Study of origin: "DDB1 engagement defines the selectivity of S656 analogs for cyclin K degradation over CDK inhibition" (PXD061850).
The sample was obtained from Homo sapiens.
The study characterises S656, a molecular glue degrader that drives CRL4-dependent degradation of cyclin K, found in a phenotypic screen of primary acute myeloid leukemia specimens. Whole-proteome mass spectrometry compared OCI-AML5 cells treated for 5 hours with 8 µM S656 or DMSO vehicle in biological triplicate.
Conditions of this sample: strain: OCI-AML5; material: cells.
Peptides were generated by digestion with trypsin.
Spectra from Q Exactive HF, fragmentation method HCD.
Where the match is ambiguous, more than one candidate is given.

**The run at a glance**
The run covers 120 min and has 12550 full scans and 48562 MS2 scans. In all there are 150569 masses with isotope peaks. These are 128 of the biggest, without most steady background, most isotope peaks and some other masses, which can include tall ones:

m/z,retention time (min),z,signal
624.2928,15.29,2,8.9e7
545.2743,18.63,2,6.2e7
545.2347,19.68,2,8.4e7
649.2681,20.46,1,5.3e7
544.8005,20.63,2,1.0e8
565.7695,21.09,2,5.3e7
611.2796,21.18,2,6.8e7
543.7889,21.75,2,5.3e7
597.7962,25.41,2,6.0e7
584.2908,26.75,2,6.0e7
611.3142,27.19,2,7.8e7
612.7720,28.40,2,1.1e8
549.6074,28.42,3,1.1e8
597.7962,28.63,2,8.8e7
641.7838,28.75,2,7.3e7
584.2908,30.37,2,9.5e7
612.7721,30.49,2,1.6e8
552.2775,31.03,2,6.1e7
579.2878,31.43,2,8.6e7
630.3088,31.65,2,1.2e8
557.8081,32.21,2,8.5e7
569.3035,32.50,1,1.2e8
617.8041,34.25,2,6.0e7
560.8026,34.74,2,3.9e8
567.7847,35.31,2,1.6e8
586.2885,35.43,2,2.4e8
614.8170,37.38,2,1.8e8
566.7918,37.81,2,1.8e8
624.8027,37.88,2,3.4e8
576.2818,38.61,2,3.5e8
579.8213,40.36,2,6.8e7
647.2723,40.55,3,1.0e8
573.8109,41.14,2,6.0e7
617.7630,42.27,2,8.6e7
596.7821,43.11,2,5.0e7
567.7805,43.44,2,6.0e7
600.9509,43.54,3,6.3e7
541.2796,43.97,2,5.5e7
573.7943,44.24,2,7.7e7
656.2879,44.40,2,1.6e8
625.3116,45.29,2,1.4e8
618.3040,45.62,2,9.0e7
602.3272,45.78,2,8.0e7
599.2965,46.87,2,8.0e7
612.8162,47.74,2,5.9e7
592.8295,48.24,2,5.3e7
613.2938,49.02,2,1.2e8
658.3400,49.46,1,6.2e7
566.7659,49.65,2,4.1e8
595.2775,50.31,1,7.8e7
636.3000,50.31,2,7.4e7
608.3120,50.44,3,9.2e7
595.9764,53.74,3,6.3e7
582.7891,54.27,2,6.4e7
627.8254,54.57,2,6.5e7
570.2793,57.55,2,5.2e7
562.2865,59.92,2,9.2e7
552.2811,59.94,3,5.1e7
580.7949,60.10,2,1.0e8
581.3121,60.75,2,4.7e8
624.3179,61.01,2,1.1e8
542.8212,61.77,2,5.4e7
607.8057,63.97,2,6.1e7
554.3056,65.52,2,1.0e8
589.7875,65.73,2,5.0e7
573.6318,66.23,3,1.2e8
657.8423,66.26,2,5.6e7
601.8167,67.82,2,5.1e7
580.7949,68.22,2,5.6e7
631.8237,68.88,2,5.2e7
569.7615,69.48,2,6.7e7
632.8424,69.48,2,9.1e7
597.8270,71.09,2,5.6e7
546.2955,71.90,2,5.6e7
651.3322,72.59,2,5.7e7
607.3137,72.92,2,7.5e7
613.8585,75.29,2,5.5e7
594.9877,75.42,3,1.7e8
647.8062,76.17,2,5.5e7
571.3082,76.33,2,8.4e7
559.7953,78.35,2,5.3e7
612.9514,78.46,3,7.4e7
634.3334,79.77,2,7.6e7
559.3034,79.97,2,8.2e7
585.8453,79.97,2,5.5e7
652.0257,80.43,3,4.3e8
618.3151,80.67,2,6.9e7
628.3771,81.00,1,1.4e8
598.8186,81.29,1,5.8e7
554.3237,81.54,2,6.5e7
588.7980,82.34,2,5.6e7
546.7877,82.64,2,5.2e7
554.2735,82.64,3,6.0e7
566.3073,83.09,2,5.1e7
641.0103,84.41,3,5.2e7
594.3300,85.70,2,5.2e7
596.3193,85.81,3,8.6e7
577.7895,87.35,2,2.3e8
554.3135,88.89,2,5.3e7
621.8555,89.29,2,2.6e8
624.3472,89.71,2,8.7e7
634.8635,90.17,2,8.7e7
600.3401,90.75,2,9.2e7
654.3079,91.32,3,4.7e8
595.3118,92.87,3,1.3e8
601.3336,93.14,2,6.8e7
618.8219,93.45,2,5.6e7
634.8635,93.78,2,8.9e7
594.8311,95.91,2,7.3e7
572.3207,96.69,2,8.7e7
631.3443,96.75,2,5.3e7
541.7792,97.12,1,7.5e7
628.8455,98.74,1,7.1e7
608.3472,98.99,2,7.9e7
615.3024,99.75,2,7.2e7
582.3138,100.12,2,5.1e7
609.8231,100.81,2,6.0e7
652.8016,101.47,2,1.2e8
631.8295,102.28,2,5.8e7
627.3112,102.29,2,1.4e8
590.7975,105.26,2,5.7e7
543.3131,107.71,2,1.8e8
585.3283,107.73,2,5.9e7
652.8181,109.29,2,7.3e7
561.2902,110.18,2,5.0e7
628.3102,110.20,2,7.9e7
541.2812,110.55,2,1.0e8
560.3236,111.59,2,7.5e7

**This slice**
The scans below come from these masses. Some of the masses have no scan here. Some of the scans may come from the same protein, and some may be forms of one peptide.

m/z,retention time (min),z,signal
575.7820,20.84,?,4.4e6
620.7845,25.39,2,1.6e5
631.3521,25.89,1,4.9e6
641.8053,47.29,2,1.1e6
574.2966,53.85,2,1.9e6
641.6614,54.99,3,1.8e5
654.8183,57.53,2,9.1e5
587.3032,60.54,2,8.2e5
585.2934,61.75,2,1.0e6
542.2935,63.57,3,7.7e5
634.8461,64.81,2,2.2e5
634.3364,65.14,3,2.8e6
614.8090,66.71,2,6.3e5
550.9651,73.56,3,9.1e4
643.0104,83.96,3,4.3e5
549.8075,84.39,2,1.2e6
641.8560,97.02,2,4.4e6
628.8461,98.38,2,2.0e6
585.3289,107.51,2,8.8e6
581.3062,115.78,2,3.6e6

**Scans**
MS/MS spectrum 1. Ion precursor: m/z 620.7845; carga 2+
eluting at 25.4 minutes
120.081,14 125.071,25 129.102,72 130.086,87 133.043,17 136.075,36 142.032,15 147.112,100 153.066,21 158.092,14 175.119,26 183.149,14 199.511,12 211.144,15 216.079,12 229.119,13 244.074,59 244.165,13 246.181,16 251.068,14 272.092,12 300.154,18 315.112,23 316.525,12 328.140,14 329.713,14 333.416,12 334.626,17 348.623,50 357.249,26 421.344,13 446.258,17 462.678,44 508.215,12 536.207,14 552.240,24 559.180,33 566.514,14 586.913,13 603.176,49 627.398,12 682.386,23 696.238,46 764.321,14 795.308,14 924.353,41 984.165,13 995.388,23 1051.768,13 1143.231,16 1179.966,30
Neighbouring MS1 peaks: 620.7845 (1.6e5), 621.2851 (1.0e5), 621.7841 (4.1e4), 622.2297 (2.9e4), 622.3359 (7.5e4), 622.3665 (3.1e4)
Matched peaks: y_1 +K at 147.112, y_2 +V at 246.181, y_4 +EA at 446.258, y_6 +HV at 682.386, b_2 +(+26)-C(cam)G at 244.074, b_3 +A at 315.112, b_5 +ED at 559.180, b_6 +H at 696.238, b_6++ at 348.623, b_7 +V at 795.308, b_8 +E at 924.353, b_8++ at 462.678, b_9 +A at 995.388, y_1-H2O at 129.102, y_1-NH3 at 130.086, a_2 at 216.079, int. VE at 229.119, int. VEA at 300.154, imm C(cam) at 133.043
Peptide call: (+26)-C(cam)GAEDHVEAVK
Confidence in the match: 0.85

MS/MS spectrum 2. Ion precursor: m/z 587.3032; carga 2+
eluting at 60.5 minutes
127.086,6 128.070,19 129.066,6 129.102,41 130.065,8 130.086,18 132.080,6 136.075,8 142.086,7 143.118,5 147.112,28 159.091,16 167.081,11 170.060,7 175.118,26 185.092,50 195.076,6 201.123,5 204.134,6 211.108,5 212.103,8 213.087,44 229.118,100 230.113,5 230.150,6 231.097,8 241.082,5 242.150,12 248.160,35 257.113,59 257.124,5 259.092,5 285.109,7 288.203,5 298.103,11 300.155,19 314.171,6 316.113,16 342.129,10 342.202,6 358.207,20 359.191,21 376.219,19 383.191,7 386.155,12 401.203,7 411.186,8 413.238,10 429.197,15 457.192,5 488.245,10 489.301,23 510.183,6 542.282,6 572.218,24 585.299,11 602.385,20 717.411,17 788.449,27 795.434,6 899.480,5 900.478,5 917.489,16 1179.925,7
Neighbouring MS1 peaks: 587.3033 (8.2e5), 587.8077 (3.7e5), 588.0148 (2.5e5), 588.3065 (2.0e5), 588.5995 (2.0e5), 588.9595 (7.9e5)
Matched peaks: y_1 +K at 147.112, y_2 +T at 248.160, y_3 +Q at 376.219, y_4 +L at 489.301, y_5 +L at 602.385, y_6 +D at 717.411, y_7 +A at 788.449, y_8 +E at 917.489, b_1 +(+26)-T at 128.070, b_2 +E at 257.113, b_3 +E at 386.155, b_4 +A at 457.192, b_5 +D at 572.218, y_1-H2O at 129.102, y_1-NH3 at 130.086, y_2-H2O at 230.150, y_3-H2O at 358.207, y_3-NH3 at 359.191, y_8-H2O at 899.480, a_2 at 229.118, a_4 at 429.197, int. QT-H2O at 212.103, int. QT at 230.113, int. EE-CO at 231.097, int. EE-H2O at 241.082, int. LQ at 242.150, int. EE at 259.092, int. EAD-H2O at 298.103, int. ADL at 300.155, int. EAD at 316.113, int. DLL at 342.202, int. ADLL at 413.238, y_8-H2O isotope at 900.478
Peptide call: (+26)-TEEADLLQTK
Confidence in the match: 0.85

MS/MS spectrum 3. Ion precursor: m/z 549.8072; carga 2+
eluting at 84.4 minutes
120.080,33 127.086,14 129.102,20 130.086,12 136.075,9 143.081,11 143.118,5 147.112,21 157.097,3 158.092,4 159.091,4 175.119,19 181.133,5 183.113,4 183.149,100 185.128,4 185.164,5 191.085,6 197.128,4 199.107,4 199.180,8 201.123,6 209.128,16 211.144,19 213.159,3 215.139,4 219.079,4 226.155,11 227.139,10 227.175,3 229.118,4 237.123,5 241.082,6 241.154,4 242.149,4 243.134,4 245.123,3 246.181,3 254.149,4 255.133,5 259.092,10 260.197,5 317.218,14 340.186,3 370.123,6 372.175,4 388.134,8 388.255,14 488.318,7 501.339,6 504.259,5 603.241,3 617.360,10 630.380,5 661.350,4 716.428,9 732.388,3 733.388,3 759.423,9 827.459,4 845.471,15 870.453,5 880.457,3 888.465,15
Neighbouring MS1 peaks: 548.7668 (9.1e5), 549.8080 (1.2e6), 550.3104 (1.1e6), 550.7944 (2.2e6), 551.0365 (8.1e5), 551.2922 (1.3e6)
Matched peaks: y_1 +K at 147.112, y_2 +L at 260.197, y_3 +G at 317.218, y_4 +A at 388.255, y_5 +L at 501.339, y_6 +E at 630.380, y_7 +E at 759.423, y_8 +E at 888.465, b_2 +(+26)-AL at 211.144, b_3 +E at 340.186, y_1-H2O at 129.102, y_1-NH3 at 130.086, y_8-H2O at 870.453, a_2 at 183.149, int. LAG at 242.149, int. EEE-H2O at 370.123, int. LEE at 372.175, int. EEE at 388.134
Peptide call: (+26)-ALEEELAGLK
Confidence in the match: 0.80

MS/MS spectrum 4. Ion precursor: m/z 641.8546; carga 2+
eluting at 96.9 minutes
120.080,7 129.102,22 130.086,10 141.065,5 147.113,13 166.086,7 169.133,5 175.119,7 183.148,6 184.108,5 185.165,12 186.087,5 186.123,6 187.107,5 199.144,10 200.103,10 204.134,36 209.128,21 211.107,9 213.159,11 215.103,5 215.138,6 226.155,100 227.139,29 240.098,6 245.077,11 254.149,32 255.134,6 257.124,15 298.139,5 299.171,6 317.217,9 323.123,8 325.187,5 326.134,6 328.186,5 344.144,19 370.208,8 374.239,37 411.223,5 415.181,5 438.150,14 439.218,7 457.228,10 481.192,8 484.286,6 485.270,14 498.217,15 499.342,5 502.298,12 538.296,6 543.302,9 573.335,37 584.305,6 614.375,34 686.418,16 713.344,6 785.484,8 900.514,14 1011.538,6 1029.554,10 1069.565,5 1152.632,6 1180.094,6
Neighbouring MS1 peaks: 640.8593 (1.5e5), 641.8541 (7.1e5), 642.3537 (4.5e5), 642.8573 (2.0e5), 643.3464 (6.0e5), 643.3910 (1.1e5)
Matched peaks: y_1 +K at 147.113, y_2 +G at 204.134, y_3 +I at 317.217, y_4 +G at 374.239, y_5 +Q at 502.298, y_6 +A at 573.335, y_7 +I at 686.418, y_8 +V at 785.484, y_9 +D at 900.514, y_10 +E at 1029.554, b_1 +(+26)-N at 141.065, b_2 +I at 254.149, b_4 +ED at 498.217, y_1-H2O at 129.102, y_1-NH3 at 130.086, y_2-H2O at 186.123, y_2-NH3 at 187.107, y_5-NH3 at 485.270, y_10-H2O at 1011.538, b_4-NH3 at 481.192, a_2 at 226.155, int. VI-CO at 185.165, int. QG at 186.087, int. AQ at 200.103, int. VI at 213.159, int. DV at 215.103, int. ED at 245.077, int. AQG at 257.124, int. QGI at 299.171, int. EDV-H2O at 326.134, int. DVI at 328.186, int. EDV at 344.144, int. IAQG at 370.208, int. IEDV at 457.228
Peptide call: (+26)-NIEDVIAQGIGK
Confidence in the match: 0.90

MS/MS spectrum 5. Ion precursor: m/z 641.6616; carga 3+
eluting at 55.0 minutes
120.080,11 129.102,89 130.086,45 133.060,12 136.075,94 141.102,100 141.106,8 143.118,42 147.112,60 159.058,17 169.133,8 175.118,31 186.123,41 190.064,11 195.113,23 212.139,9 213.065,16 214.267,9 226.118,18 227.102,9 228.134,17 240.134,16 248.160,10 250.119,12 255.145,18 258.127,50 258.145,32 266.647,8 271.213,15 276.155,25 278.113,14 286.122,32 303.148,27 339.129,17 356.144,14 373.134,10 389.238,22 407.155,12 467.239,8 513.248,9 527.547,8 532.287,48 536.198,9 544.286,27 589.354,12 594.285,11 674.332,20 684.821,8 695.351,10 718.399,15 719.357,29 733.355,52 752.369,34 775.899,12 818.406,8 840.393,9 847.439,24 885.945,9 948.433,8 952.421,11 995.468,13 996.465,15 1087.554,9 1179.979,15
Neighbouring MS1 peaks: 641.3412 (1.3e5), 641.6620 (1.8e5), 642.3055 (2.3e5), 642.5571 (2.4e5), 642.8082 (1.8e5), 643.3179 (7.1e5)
Matched peaks: y_1 +K at 147.112, y_2 +E at 276.155, y_3 +L at 389.238, y_5 +SL at 589.354, y_6 +E at 718.399, y_7 +E at 847.439, y_11++ at 674.332, b_1 +(cam)-K at 186.123, b_7 at 948.433, y_1-H2O at 129.102, y_1-NH3 at 130.086, y_2-H2O at 258.145, b_2-H2O++ at 141.102, b_9-H2O++ at 594.285, a_2 at 271.213, int. EEN at 373.134, int. NYE at 407.155, int. NYEE at 536.198, imm Y at 136.075
Peptide call: (cam)-KLNYEENKEESLLEK
Confidence in the match: 0.75
Also possible: K(cam)LNYEENKEESLLEK, 0.15
The fragments leave the site open.

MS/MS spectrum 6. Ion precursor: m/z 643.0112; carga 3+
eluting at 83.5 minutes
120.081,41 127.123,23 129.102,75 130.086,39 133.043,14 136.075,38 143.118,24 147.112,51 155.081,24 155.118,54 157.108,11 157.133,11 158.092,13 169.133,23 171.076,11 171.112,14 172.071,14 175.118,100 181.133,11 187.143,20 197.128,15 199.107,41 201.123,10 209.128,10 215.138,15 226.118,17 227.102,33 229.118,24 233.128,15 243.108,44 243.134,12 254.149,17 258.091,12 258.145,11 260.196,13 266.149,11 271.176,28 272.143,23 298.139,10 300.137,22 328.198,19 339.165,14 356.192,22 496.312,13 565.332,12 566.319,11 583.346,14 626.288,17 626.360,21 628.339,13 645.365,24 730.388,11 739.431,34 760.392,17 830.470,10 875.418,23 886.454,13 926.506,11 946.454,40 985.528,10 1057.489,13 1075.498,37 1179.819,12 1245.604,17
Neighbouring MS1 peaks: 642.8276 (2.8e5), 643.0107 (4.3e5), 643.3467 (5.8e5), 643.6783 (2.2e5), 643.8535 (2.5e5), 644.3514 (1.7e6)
Matched peaks: y_1 +K at 147.112, y_5 at 645.365, y_6 +D at 760.392, y_7 +D at 875.418, y_8 +A at 946.454, y_9 +E at 1075.498, y_11 +GI at 1245.604, b_1 +(+26)-K at 155.118, b_4 +ILD at 496.312, b_5 +S at 583.346, b_7 +VG at 739.431, y_1-H2O at 129.102, y_1-NH3 at 130.086, y_5-NH3 at 628.339, y_9-H2O at 1057.489, b_5-H2O at 565.332, b_5-NH3 at 566.319, a_1 at 127.123
Peptide call: (+26)-KILDSVGIEADDDRLNK
Confidence in the match: 0.85

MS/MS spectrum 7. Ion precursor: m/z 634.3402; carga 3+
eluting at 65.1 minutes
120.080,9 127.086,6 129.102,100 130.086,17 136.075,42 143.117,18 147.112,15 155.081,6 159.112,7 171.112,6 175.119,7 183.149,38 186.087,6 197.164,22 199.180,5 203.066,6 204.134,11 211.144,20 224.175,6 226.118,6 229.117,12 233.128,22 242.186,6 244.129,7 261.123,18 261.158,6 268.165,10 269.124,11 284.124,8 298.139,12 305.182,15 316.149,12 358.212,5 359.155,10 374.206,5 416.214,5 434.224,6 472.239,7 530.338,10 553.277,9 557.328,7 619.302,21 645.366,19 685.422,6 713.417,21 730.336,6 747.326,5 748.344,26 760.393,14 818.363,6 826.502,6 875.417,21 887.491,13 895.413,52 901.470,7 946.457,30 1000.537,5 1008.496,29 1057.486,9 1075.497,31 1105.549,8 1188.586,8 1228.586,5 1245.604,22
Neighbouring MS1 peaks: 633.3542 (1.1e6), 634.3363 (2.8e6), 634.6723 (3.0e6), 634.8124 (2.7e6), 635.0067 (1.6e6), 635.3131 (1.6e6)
Compared with scan 6, the neutral mass is about 26.01 Da lighter. Recurring here: scan 6's y_1, y_5, y_6, y_7, y_8, y_9 and y_11. Shifted by that mass: scan 6's b_5 to 557.328, b_7 to 713.417.
Matched peaks: y_1 +K at 147.112, y_2 +N at 261.158, y_4 +RL at 530.338, y_5 +D at 645.366, y_6 +D at 760.393, y_7 +D at 875.417, y_8 +A at 946.457, y_9 +E at 1075.497, y_10 +I at 1188.586, y_11 +G at 1245.604, b_2 +KI at 242.186, b_5 +LDS at 557.328, b_7 +VG at 713.417, b_8 +I at 826.502, y_1-H2O at 129.102, y_1-NH3 at 130.086, y_2-NH3 at 244.129, y_9-H2O at 1057.486, y_11-NH3 at 1228.586, b_2-H2O at 224.175, a_7 at 685.422, int. LDS-H2O at 298.139, int. LDS at 316.149, int. DSVG at 359.155
Peptide call: KILDSVGIEADDDRLNK
Confidence in the match: 0.99
Another precursor seems to contribute: YPLFEGQETGK/2 at m/z 634.81, with y_2 at 204.134, b_2 at 261.123, y_3 at 305.182, b_3 at 374.206, y_4 at 434.224, y_6 at 619.302, y_7 at 748.344, y_8 at 895.413, y_9 at 1008.496, y_10 at 1105.549

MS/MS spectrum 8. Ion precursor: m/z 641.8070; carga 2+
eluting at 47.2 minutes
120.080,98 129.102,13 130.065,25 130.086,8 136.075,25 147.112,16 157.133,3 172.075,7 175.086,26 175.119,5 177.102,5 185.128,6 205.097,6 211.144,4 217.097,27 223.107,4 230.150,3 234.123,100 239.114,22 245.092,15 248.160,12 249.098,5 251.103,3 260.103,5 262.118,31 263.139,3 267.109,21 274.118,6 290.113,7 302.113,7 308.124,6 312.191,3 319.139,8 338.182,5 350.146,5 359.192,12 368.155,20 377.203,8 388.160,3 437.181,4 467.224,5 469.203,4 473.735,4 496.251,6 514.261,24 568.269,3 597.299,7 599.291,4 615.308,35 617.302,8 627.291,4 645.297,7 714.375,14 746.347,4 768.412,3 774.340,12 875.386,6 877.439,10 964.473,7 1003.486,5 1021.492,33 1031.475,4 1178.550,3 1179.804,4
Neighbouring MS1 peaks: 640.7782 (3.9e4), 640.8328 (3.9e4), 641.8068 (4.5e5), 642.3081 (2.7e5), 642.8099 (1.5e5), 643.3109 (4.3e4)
Matched peaks: y_1 +K at 147.112, y_2 +T at 248.160, y_3 +E at 377.203, y_4 +H at 514.261, y_5 +T at 615.308, y_6 +V at 714.375, y_7 +Y at 877.439, y_8 +S at 964.473, y_9 +G at 1021.492, b_2 +NF at 262.118, b_3 +G at 319.139, y_1-H2O at 129.102, y_1-NH3 at 130.086, y_2-H2O at 230.150, y_3-H2O at 359.192, y_4-H2O at 496.251, y_5-H2O at 597.299, y_8-H2O++ at 473.735, y_9-H2O at 1003.486, b_2-NH3 at 245.092, b_3-NH3 at 302.113, b_4-H2O at 388.160, a_2 at 234.123, int. FG-CO at 177.102, int. FG at 205.097, int. SY-CO at 223.107, int. TH at 239.114, int. HE-H2O at 249.098, int. SY at 251.103, int. YV at 263.139, int. HE at 267.109, int. GSY-H2O at 290.113, int. GSY at 308.124, int. VTH at 338.182, int. THE-H2O at 350.146, int. THE at 368.155, int. VTHE at 467.224, int. THET at 469.203, imm F at 120.080, imm Y at 136.075
Peptide call: NFGSYVTHETK
Confidence in the match: 0.99

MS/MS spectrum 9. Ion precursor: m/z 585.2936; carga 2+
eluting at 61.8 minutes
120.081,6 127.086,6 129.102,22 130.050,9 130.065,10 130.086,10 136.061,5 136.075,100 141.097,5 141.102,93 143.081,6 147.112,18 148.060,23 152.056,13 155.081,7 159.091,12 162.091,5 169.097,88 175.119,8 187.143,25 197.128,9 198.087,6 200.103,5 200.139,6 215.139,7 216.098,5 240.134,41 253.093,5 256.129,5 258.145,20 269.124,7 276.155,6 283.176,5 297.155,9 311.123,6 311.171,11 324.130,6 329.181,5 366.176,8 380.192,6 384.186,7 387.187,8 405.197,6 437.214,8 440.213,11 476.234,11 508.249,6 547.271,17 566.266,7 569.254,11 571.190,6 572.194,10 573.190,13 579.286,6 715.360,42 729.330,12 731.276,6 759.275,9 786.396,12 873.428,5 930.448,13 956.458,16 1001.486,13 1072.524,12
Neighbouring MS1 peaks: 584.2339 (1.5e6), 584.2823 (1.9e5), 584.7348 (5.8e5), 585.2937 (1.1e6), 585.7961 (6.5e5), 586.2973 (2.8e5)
Matched peaks: y_1 +K at 147.112, y_2 +E at 276.155, y_3 +E at 405.197, y_4 +A at 476.234, y_5 +A at 547.271, y_7 +PA at 715.360, y_8 +A at 786.396, y_9 +S at 873.428, y_9++ at 437.214, y_10 +G at 930.448, y_11 +A at 1001.486, y_12 +A at 1072.524, b_2 +PA at 169.097, b_3 +A at 240.134, b_4 +G at 297.155, b_5 +S at 384.186, y_1-H2O at 129.102, y_1-NH3 at 130.086, y_2-H2O at 258.145, y_3-H2O at 387.187, b_5-H2O at 366.176, a_2 at 141.102, int. AA at 143.081, int. AGS-H2O at 198.087, int. AAG at 200.103, int. AGS at 216.098, int. SAP at 256.129, int. APAA at 311.171, int. PAAAE at 440.213, int. PAAAEE at 569.254
Peptide call: PAAGSAPAAAEEK
Confidence in the match: 0.99

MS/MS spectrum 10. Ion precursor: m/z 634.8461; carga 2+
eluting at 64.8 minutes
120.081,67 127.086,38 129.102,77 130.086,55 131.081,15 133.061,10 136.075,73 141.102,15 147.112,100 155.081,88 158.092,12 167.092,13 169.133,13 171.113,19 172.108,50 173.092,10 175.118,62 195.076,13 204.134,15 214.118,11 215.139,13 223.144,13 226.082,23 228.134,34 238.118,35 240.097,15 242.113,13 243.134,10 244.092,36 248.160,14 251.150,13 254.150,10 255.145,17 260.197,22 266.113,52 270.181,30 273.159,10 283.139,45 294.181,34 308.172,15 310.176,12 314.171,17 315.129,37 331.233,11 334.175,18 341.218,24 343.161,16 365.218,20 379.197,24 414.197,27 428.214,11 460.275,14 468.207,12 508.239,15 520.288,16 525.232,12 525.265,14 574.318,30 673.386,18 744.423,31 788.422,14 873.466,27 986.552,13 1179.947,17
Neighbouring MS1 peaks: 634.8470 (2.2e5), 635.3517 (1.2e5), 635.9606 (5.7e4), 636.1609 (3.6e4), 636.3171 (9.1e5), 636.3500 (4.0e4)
Matched peaks: y_1 +K at 147.112, y_2 +I at 260.197, y_3 +A at 331.233, y_4 +E at 460.275, y_5 +N at 574.318, y_6 +V at 673.386, y_7 +A at 744.423, y_8 +E at 873.466, y_9 +L at 986.552, b_1 +(+26)-Q at 155.081, b_2 +Q at 283.139, b_4 +LE at 525.265, y_1-H2O at 129.102, y_1-NH3 at 130.086, b_2-NH3 at 266.113, b_3-NH3 at 379.197, b_4-NH3 at 508.239, a_1 at 127.086, a_2 at 255.145, int. LEA at 314.171, int. NEA at 315.129, int. VNE at 343.161, int. EAVN at 414.197, int. NEAI at 428.214
Peptide call: (+26)-QQLEAVNEAIK
Confidence in the match: 0.90

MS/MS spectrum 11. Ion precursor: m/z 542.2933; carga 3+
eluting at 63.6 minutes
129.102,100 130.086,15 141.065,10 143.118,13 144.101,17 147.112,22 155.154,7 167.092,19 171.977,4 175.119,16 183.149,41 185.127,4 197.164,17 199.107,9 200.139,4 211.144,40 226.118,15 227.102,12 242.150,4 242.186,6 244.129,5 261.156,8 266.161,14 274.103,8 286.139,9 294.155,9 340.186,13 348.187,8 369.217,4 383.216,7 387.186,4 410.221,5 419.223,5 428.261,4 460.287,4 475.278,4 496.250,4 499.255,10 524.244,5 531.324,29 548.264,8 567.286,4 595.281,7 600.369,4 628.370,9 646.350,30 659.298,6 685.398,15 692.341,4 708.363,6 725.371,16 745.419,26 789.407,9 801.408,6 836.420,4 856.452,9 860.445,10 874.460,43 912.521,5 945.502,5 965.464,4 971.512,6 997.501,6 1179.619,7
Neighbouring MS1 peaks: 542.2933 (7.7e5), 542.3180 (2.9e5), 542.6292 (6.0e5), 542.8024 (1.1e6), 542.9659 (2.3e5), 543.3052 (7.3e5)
Matched peaks: y_1 +K at 147.112, y_2 +N at 261.156, y_3 +S at 348.187, y_4 +A at 419.223, y_5 +E at 548.264, y_7 +LQ at 789.407, y_8 +A at 860.445, y_9 +H at 997.501, y_9++ at 499.255, y_13++ at 692.341, b_2 +KI at 242.186, b_6 at 628.370, b_7++ +H at 383.216, b_9++ +AL at 475.278, y_1-H2O at 129.102, y_1-NH3 at 130.086, y_2-NH3 at 244.129, y_6-NH3 at 659.298, b_8-NH3++ at 410.221, a_6 at 600.369
Peptide call: KITDGLHALQEASNK
Confidence in the match: 0.99

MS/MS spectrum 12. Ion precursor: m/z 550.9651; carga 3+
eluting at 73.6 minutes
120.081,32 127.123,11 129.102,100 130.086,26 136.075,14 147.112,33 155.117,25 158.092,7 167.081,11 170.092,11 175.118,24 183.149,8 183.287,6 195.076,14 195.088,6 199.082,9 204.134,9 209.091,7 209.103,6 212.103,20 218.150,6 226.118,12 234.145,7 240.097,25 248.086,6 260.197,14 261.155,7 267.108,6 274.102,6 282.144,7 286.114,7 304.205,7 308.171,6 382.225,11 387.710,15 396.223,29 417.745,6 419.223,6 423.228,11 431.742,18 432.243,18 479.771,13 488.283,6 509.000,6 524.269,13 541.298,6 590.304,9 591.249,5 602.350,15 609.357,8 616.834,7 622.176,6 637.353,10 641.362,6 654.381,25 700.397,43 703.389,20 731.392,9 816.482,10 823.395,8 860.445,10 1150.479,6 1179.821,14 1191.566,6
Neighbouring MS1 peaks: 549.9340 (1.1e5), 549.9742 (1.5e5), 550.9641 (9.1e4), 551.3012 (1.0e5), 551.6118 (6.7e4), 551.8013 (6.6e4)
Relative to scan 11, this peptide measures about 26.02 Da heavier. Shared peaks include that scan's y_1, y_2, y_4 and y_8. Moved by the same mass, divided by the ion's charge: that scan's b_6 to 654.381, b_7++ to 396.223, b_9++ to 488.283.
Matched peaks: y_1 +K at 147.112, y_2 +N at 261.155, y_4 +AS at 419.223, y_8 at 860.445, b_1 +(+26)-K at 155.117, b_5 at 541.298, b_6 +L at 654.381, b_7++ +H at 396.223, b_8++ +A at 431.742, b_9++ +L at 488.283, b_11++ +QE at 616.834, y_1-H2O at 129.102, y_1-NH3 at 130.086, b_5-NH3 at 524.269, b_6-NH3 at 637.353, b_7-NH3++ at 387.710, b_8-NH3++ at 423.228, b_9-NH3++ at 479.771, a_1 at 127.123, int. TDG at 274.102, int. GLH at 308.171, b_8++ isotope at 432.243
Peptide call: (+26)-KITDGLHALQEASNK
Confidence in the match: 0.85

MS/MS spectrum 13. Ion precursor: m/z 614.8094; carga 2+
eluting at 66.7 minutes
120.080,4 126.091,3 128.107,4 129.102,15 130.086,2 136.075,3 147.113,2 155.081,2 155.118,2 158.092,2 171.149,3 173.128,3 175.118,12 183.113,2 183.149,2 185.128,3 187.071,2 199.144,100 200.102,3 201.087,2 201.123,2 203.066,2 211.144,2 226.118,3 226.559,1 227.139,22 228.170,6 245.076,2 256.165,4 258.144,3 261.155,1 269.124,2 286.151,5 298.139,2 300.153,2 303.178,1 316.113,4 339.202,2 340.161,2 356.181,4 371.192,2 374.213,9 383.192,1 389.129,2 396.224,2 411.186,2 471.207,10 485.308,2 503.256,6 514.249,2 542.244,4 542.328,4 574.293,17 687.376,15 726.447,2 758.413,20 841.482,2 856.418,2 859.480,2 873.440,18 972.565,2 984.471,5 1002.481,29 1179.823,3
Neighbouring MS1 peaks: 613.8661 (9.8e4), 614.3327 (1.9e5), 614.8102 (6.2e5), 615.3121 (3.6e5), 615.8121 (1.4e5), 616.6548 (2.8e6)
Matched peaks: y_1 +R at 175.118, y_2 +Q at 303.178, y_3 +A at 374.213, y_4 +E at 503.256, y_5 +A at 574.293, y_6 +L at 687.376, y_7 +A at 758.413, y_8 +D at 873.440, y_9 +E at 1002.481, b_2 +(+26)-SL at 227.139, b_3 +E at 356.181, b_4 +D at 471.207, b_5 +A at 542.244, y_1-NH3 at 158.092, y_2-NH3 at 286.151, y_8-NH3 at 856.418, y_9-H2O at 984.471, a_2 at 199.144, a_5 at 514.249, int. AL at 185.128, int. DA at 187.071, int. AQ at 200.102, int. AE at 201.087, int. ED at 245.076, int. ALA at 256.165, int. DAL at 300.153, int. EDA at 316.113, int. DALA at 371.192
Peptide call: (+26)-SLEDALAEAQR
Confidence in the match: 0.80

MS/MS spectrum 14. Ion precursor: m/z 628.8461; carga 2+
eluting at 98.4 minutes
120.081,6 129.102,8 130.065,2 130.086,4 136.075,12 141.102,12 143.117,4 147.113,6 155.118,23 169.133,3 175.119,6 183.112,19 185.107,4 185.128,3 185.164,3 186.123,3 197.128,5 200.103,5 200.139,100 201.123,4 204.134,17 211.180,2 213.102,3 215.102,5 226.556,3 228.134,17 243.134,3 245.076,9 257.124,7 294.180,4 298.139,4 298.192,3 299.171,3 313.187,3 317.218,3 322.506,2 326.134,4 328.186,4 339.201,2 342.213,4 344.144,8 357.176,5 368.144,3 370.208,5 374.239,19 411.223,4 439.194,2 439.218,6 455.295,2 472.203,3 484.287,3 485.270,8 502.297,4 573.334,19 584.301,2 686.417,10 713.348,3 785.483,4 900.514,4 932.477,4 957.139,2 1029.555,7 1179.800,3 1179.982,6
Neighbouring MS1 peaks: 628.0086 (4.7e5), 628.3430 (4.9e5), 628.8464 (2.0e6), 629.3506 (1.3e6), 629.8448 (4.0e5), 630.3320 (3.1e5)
Against scan 4, the neutral mass is about 26.02 Da lighter. Shared peaks include that scan's y_3, y_4, y_5, y_6, y_7, y_8, y_9 and y_10. Shifted by that mass: that scan's b_2 to 228.134, b_4 to 472.203.
Matched peaks: y_1 +K at 147.113, y_2 +G at 204.134, y_3 +I at 317.218, y_4 +G at 374.239, y_5 +Q at 502.297, y_6 +A at 573.334, y_7 +I at 686.417, y_8 +V at 785.483, y_9 +D at 900.514, y_10 +E at 1029.555, b_2 +NI at 228.134, b_3 +E at 357.176, b_4 +D at 472.203, y_1-H2O at 129.102, y_1-NH3 at 130.086, y_2-H2O at 186.123, y_5-NH3 at 485.270, a_2 at 200.139, int. IA at 185.128, int. AQ at 200.103, int. DV at 215.102, int. IE at 243.134, int. ED at 245.076, int. AQG at 257.124, int. QGI at 299.171, int. IAQ at 313.187, int. EDV-H2O at 326.134, int. DVI at 328.186, int. EDV at 344.144, int. IAQG at 370.208
Peptide call: NIEDVIAQGIGK
Confidence in the match: 0.99

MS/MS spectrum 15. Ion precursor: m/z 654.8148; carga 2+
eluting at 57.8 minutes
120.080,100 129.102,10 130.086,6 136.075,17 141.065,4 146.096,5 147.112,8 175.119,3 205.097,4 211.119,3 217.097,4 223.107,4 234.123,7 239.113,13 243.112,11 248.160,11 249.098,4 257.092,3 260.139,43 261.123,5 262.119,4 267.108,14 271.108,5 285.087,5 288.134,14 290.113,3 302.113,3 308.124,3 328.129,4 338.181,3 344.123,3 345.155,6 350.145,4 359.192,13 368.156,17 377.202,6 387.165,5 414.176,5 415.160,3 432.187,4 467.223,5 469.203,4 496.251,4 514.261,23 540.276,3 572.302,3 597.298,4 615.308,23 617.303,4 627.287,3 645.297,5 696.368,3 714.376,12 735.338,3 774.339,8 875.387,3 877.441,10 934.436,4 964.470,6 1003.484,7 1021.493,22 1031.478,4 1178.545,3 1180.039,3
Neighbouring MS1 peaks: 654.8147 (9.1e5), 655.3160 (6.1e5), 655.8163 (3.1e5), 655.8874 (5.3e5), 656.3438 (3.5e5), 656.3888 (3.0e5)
Relative to scan 8, this peptide measures about 26.02 Da heavier. Shared peaks include that scan's y_2, y_3, y_4, y_5, y_6, y_7, y_8 and y_9. Moved by the same mass: scan 8's b_2 to 288.134, b_3 to 345.155.
Matched peaks: y_1 +K at 147.112, y_2 +T at 248.160, y_3 +E at 377.202, y_4 +H at 514.261, y_5 +T at 615.308, y_6 +V at 714.376, y_7 +Y at 877.441, y_8 +S at 964.470, y_9 +G at 1021.493, b_1 +(+26)-N at 141.065, b_2 +F at 288.134, b_3 +G at 345.155, b_4 +S at 432.187, y_1-H2O at 129.102, y_1-NH3 at 130.086, y_3-H2O at 359.192, y_4-H2O at 496.251, y_5-H2O at 597.298, y_6-H2O at 696.368, y_9-H2O at 1003.484, b_2-NH3 at 271.108, b_3-NH3 at 328.129, b_4-H2O at 414.176, b_4-NH3 at 415.160, a_2 at 260.139, int. FG at 205.097, int. TH-CO at 211.119, int. TH at 239.113, int. HE-H2O at 249.098, int. HE at 267.108, int. GSY-H2O at 290.113, int. GSY at 308.124, int. VTH at 338.181, int. THE-H2O at 350.145, int. THE at 368.156, int. VTHE at 467.223, int. THET at 469.203, imm F at 120.080, imm Y at 136.075
Peptide call: (+26)-NFGSYVTHETK
Confidence in the match: 0.85

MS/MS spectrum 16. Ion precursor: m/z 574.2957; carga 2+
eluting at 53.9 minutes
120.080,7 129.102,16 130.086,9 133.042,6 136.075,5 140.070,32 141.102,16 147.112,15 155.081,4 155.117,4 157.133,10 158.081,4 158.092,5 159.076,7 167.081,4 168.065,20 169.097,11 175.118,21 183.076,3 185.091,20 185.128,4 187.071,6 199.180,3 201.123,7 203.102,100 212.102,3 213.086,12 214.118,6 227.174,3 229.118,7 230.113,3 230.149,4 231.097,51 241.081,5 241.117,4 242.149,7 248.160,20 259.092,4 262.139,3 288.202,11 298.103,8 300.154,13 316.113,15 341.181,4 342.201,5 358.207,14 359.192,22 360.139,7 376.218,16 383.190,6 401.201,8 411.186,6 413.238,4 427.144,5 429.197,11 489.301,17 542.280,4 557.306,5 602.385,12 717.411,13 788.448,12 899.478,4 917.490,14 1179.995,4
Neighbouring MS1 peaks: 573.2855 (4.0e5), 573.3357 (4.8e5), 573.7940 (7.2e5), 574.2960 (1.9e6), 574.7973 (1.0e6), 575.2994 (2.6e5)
Compared with scan 2, this peptide measures about 26.01 Da lighter. Recurring here: scan 2's y_1, y_2, y_3, y_4, y_5, y_6, y_7 and y_8. Moved by the same mass: that scan's b_2 to 231.097, b_3 to 360.139.
Matched peaks: y_1 +K at 147.112, y_2 +T at 248.160, y_3 +Q at 376.218, y_4 +L at 489.301, y_5 +L at 602.385, y_6 +D at 717.411, y_7 +A at 788.448, y_8 +E at 917.490, b_2 +TE at 231.097, b_3 +E at 360.139, y_1-H2O at 129.102, y_1-NH3 at 130.086, y_2-H2O at 230.149, y_3-H2O at 358.207, y_3-NH3 at 359.192, y_8-H2O at 899.478, b_2-H2O at 213.086, a_2 at 203.102, int. AD-CO at 159.076, int. AD at 187.071, int. LL-CO at 199.180, int. DL-CO at 201.123, int. QT-H2O at 212.102, int. LL at 227.174, int. DL at 229.118, int. QT at 230.113, int. EE-H2O at 241.081, int. LQ at 242.149, int. EE at 259.092, int. EAD-H2O at 298.103, int. ADL at 300.154, int. EAD at 316.113, int. DLL at 342.201, int. ADLL at 413.238, int. EADL at 429.197
Peptide call: TEEADLLQTK
Confidence in the match: 0.99

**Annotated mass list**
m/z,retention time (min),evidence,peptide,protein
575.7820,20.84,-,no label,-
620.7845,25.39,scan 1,(+26)-C(cam)GAEDHVEAVK,AARSD1
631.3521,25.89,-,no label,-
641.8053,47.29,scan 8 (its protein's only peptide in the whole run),NFGSYVTHETK,DYNLL1 (or a close relative) (rests on one peptide)
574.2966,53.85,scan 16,TEEADLLQTK,SMC2
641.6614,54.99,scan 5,(cam)-KLNYEENKEESLLEK (site uncertain),SMC2
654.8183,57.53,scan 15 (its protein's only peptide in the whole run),(+26)-NFGSYVTHETK,DYNLL1 (or a close relative) (rests on one peptide)
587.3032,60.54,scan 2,(+26)-TEEADLLQTK,SMC2
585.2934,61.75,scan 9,PAAGSAPAAAEEK,RPLP2
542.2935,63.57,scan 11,KITDGLHALQEASNK,SMC2
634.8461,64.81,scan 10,(+26)-QQLEAVNEAIK,SMC2
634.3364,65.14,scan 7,KILDSVGIEADDDRLNK,RPLP2
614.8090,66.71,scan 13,(+26)-SLEDALAEAQR (uncertain),"SMC2, if the peptide is right"
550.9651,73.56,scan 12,(+26)-KITDGLHALQEASNK,SMC2
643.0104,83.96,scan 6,(+26)-KILDSVGIEADDDRLNK,RPLP2
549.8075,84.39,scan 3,(+26)-ALEEELAGLK (uncertain),"SMC2, if the peptide is right"
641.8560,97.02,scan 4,(+26)-NIEDVIAQGIGK,RPLP2
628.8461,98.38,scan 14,NIEDVIAQGIGK,RPLP2
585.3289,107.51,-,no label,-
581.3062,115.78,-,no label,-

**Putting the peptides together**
- Scans 2, 5, 10, 11, 12 and 16: 4 peptides of Structural maintenance of chromosomes protein 2 (SMC2, O95347). These scans cover residues 354-368, 467-481, 723-732 and 838-848 of its 1197 residues. Scans 3 and 13 may belong here too.
- Scans 4, 6, 7, 9 and 14: 3 peptides of Large ribosomal subunit protein P2 (RPLP2, P05387). These scans cover residues 25-41, 50-61 and 82-94 of its 115 residues.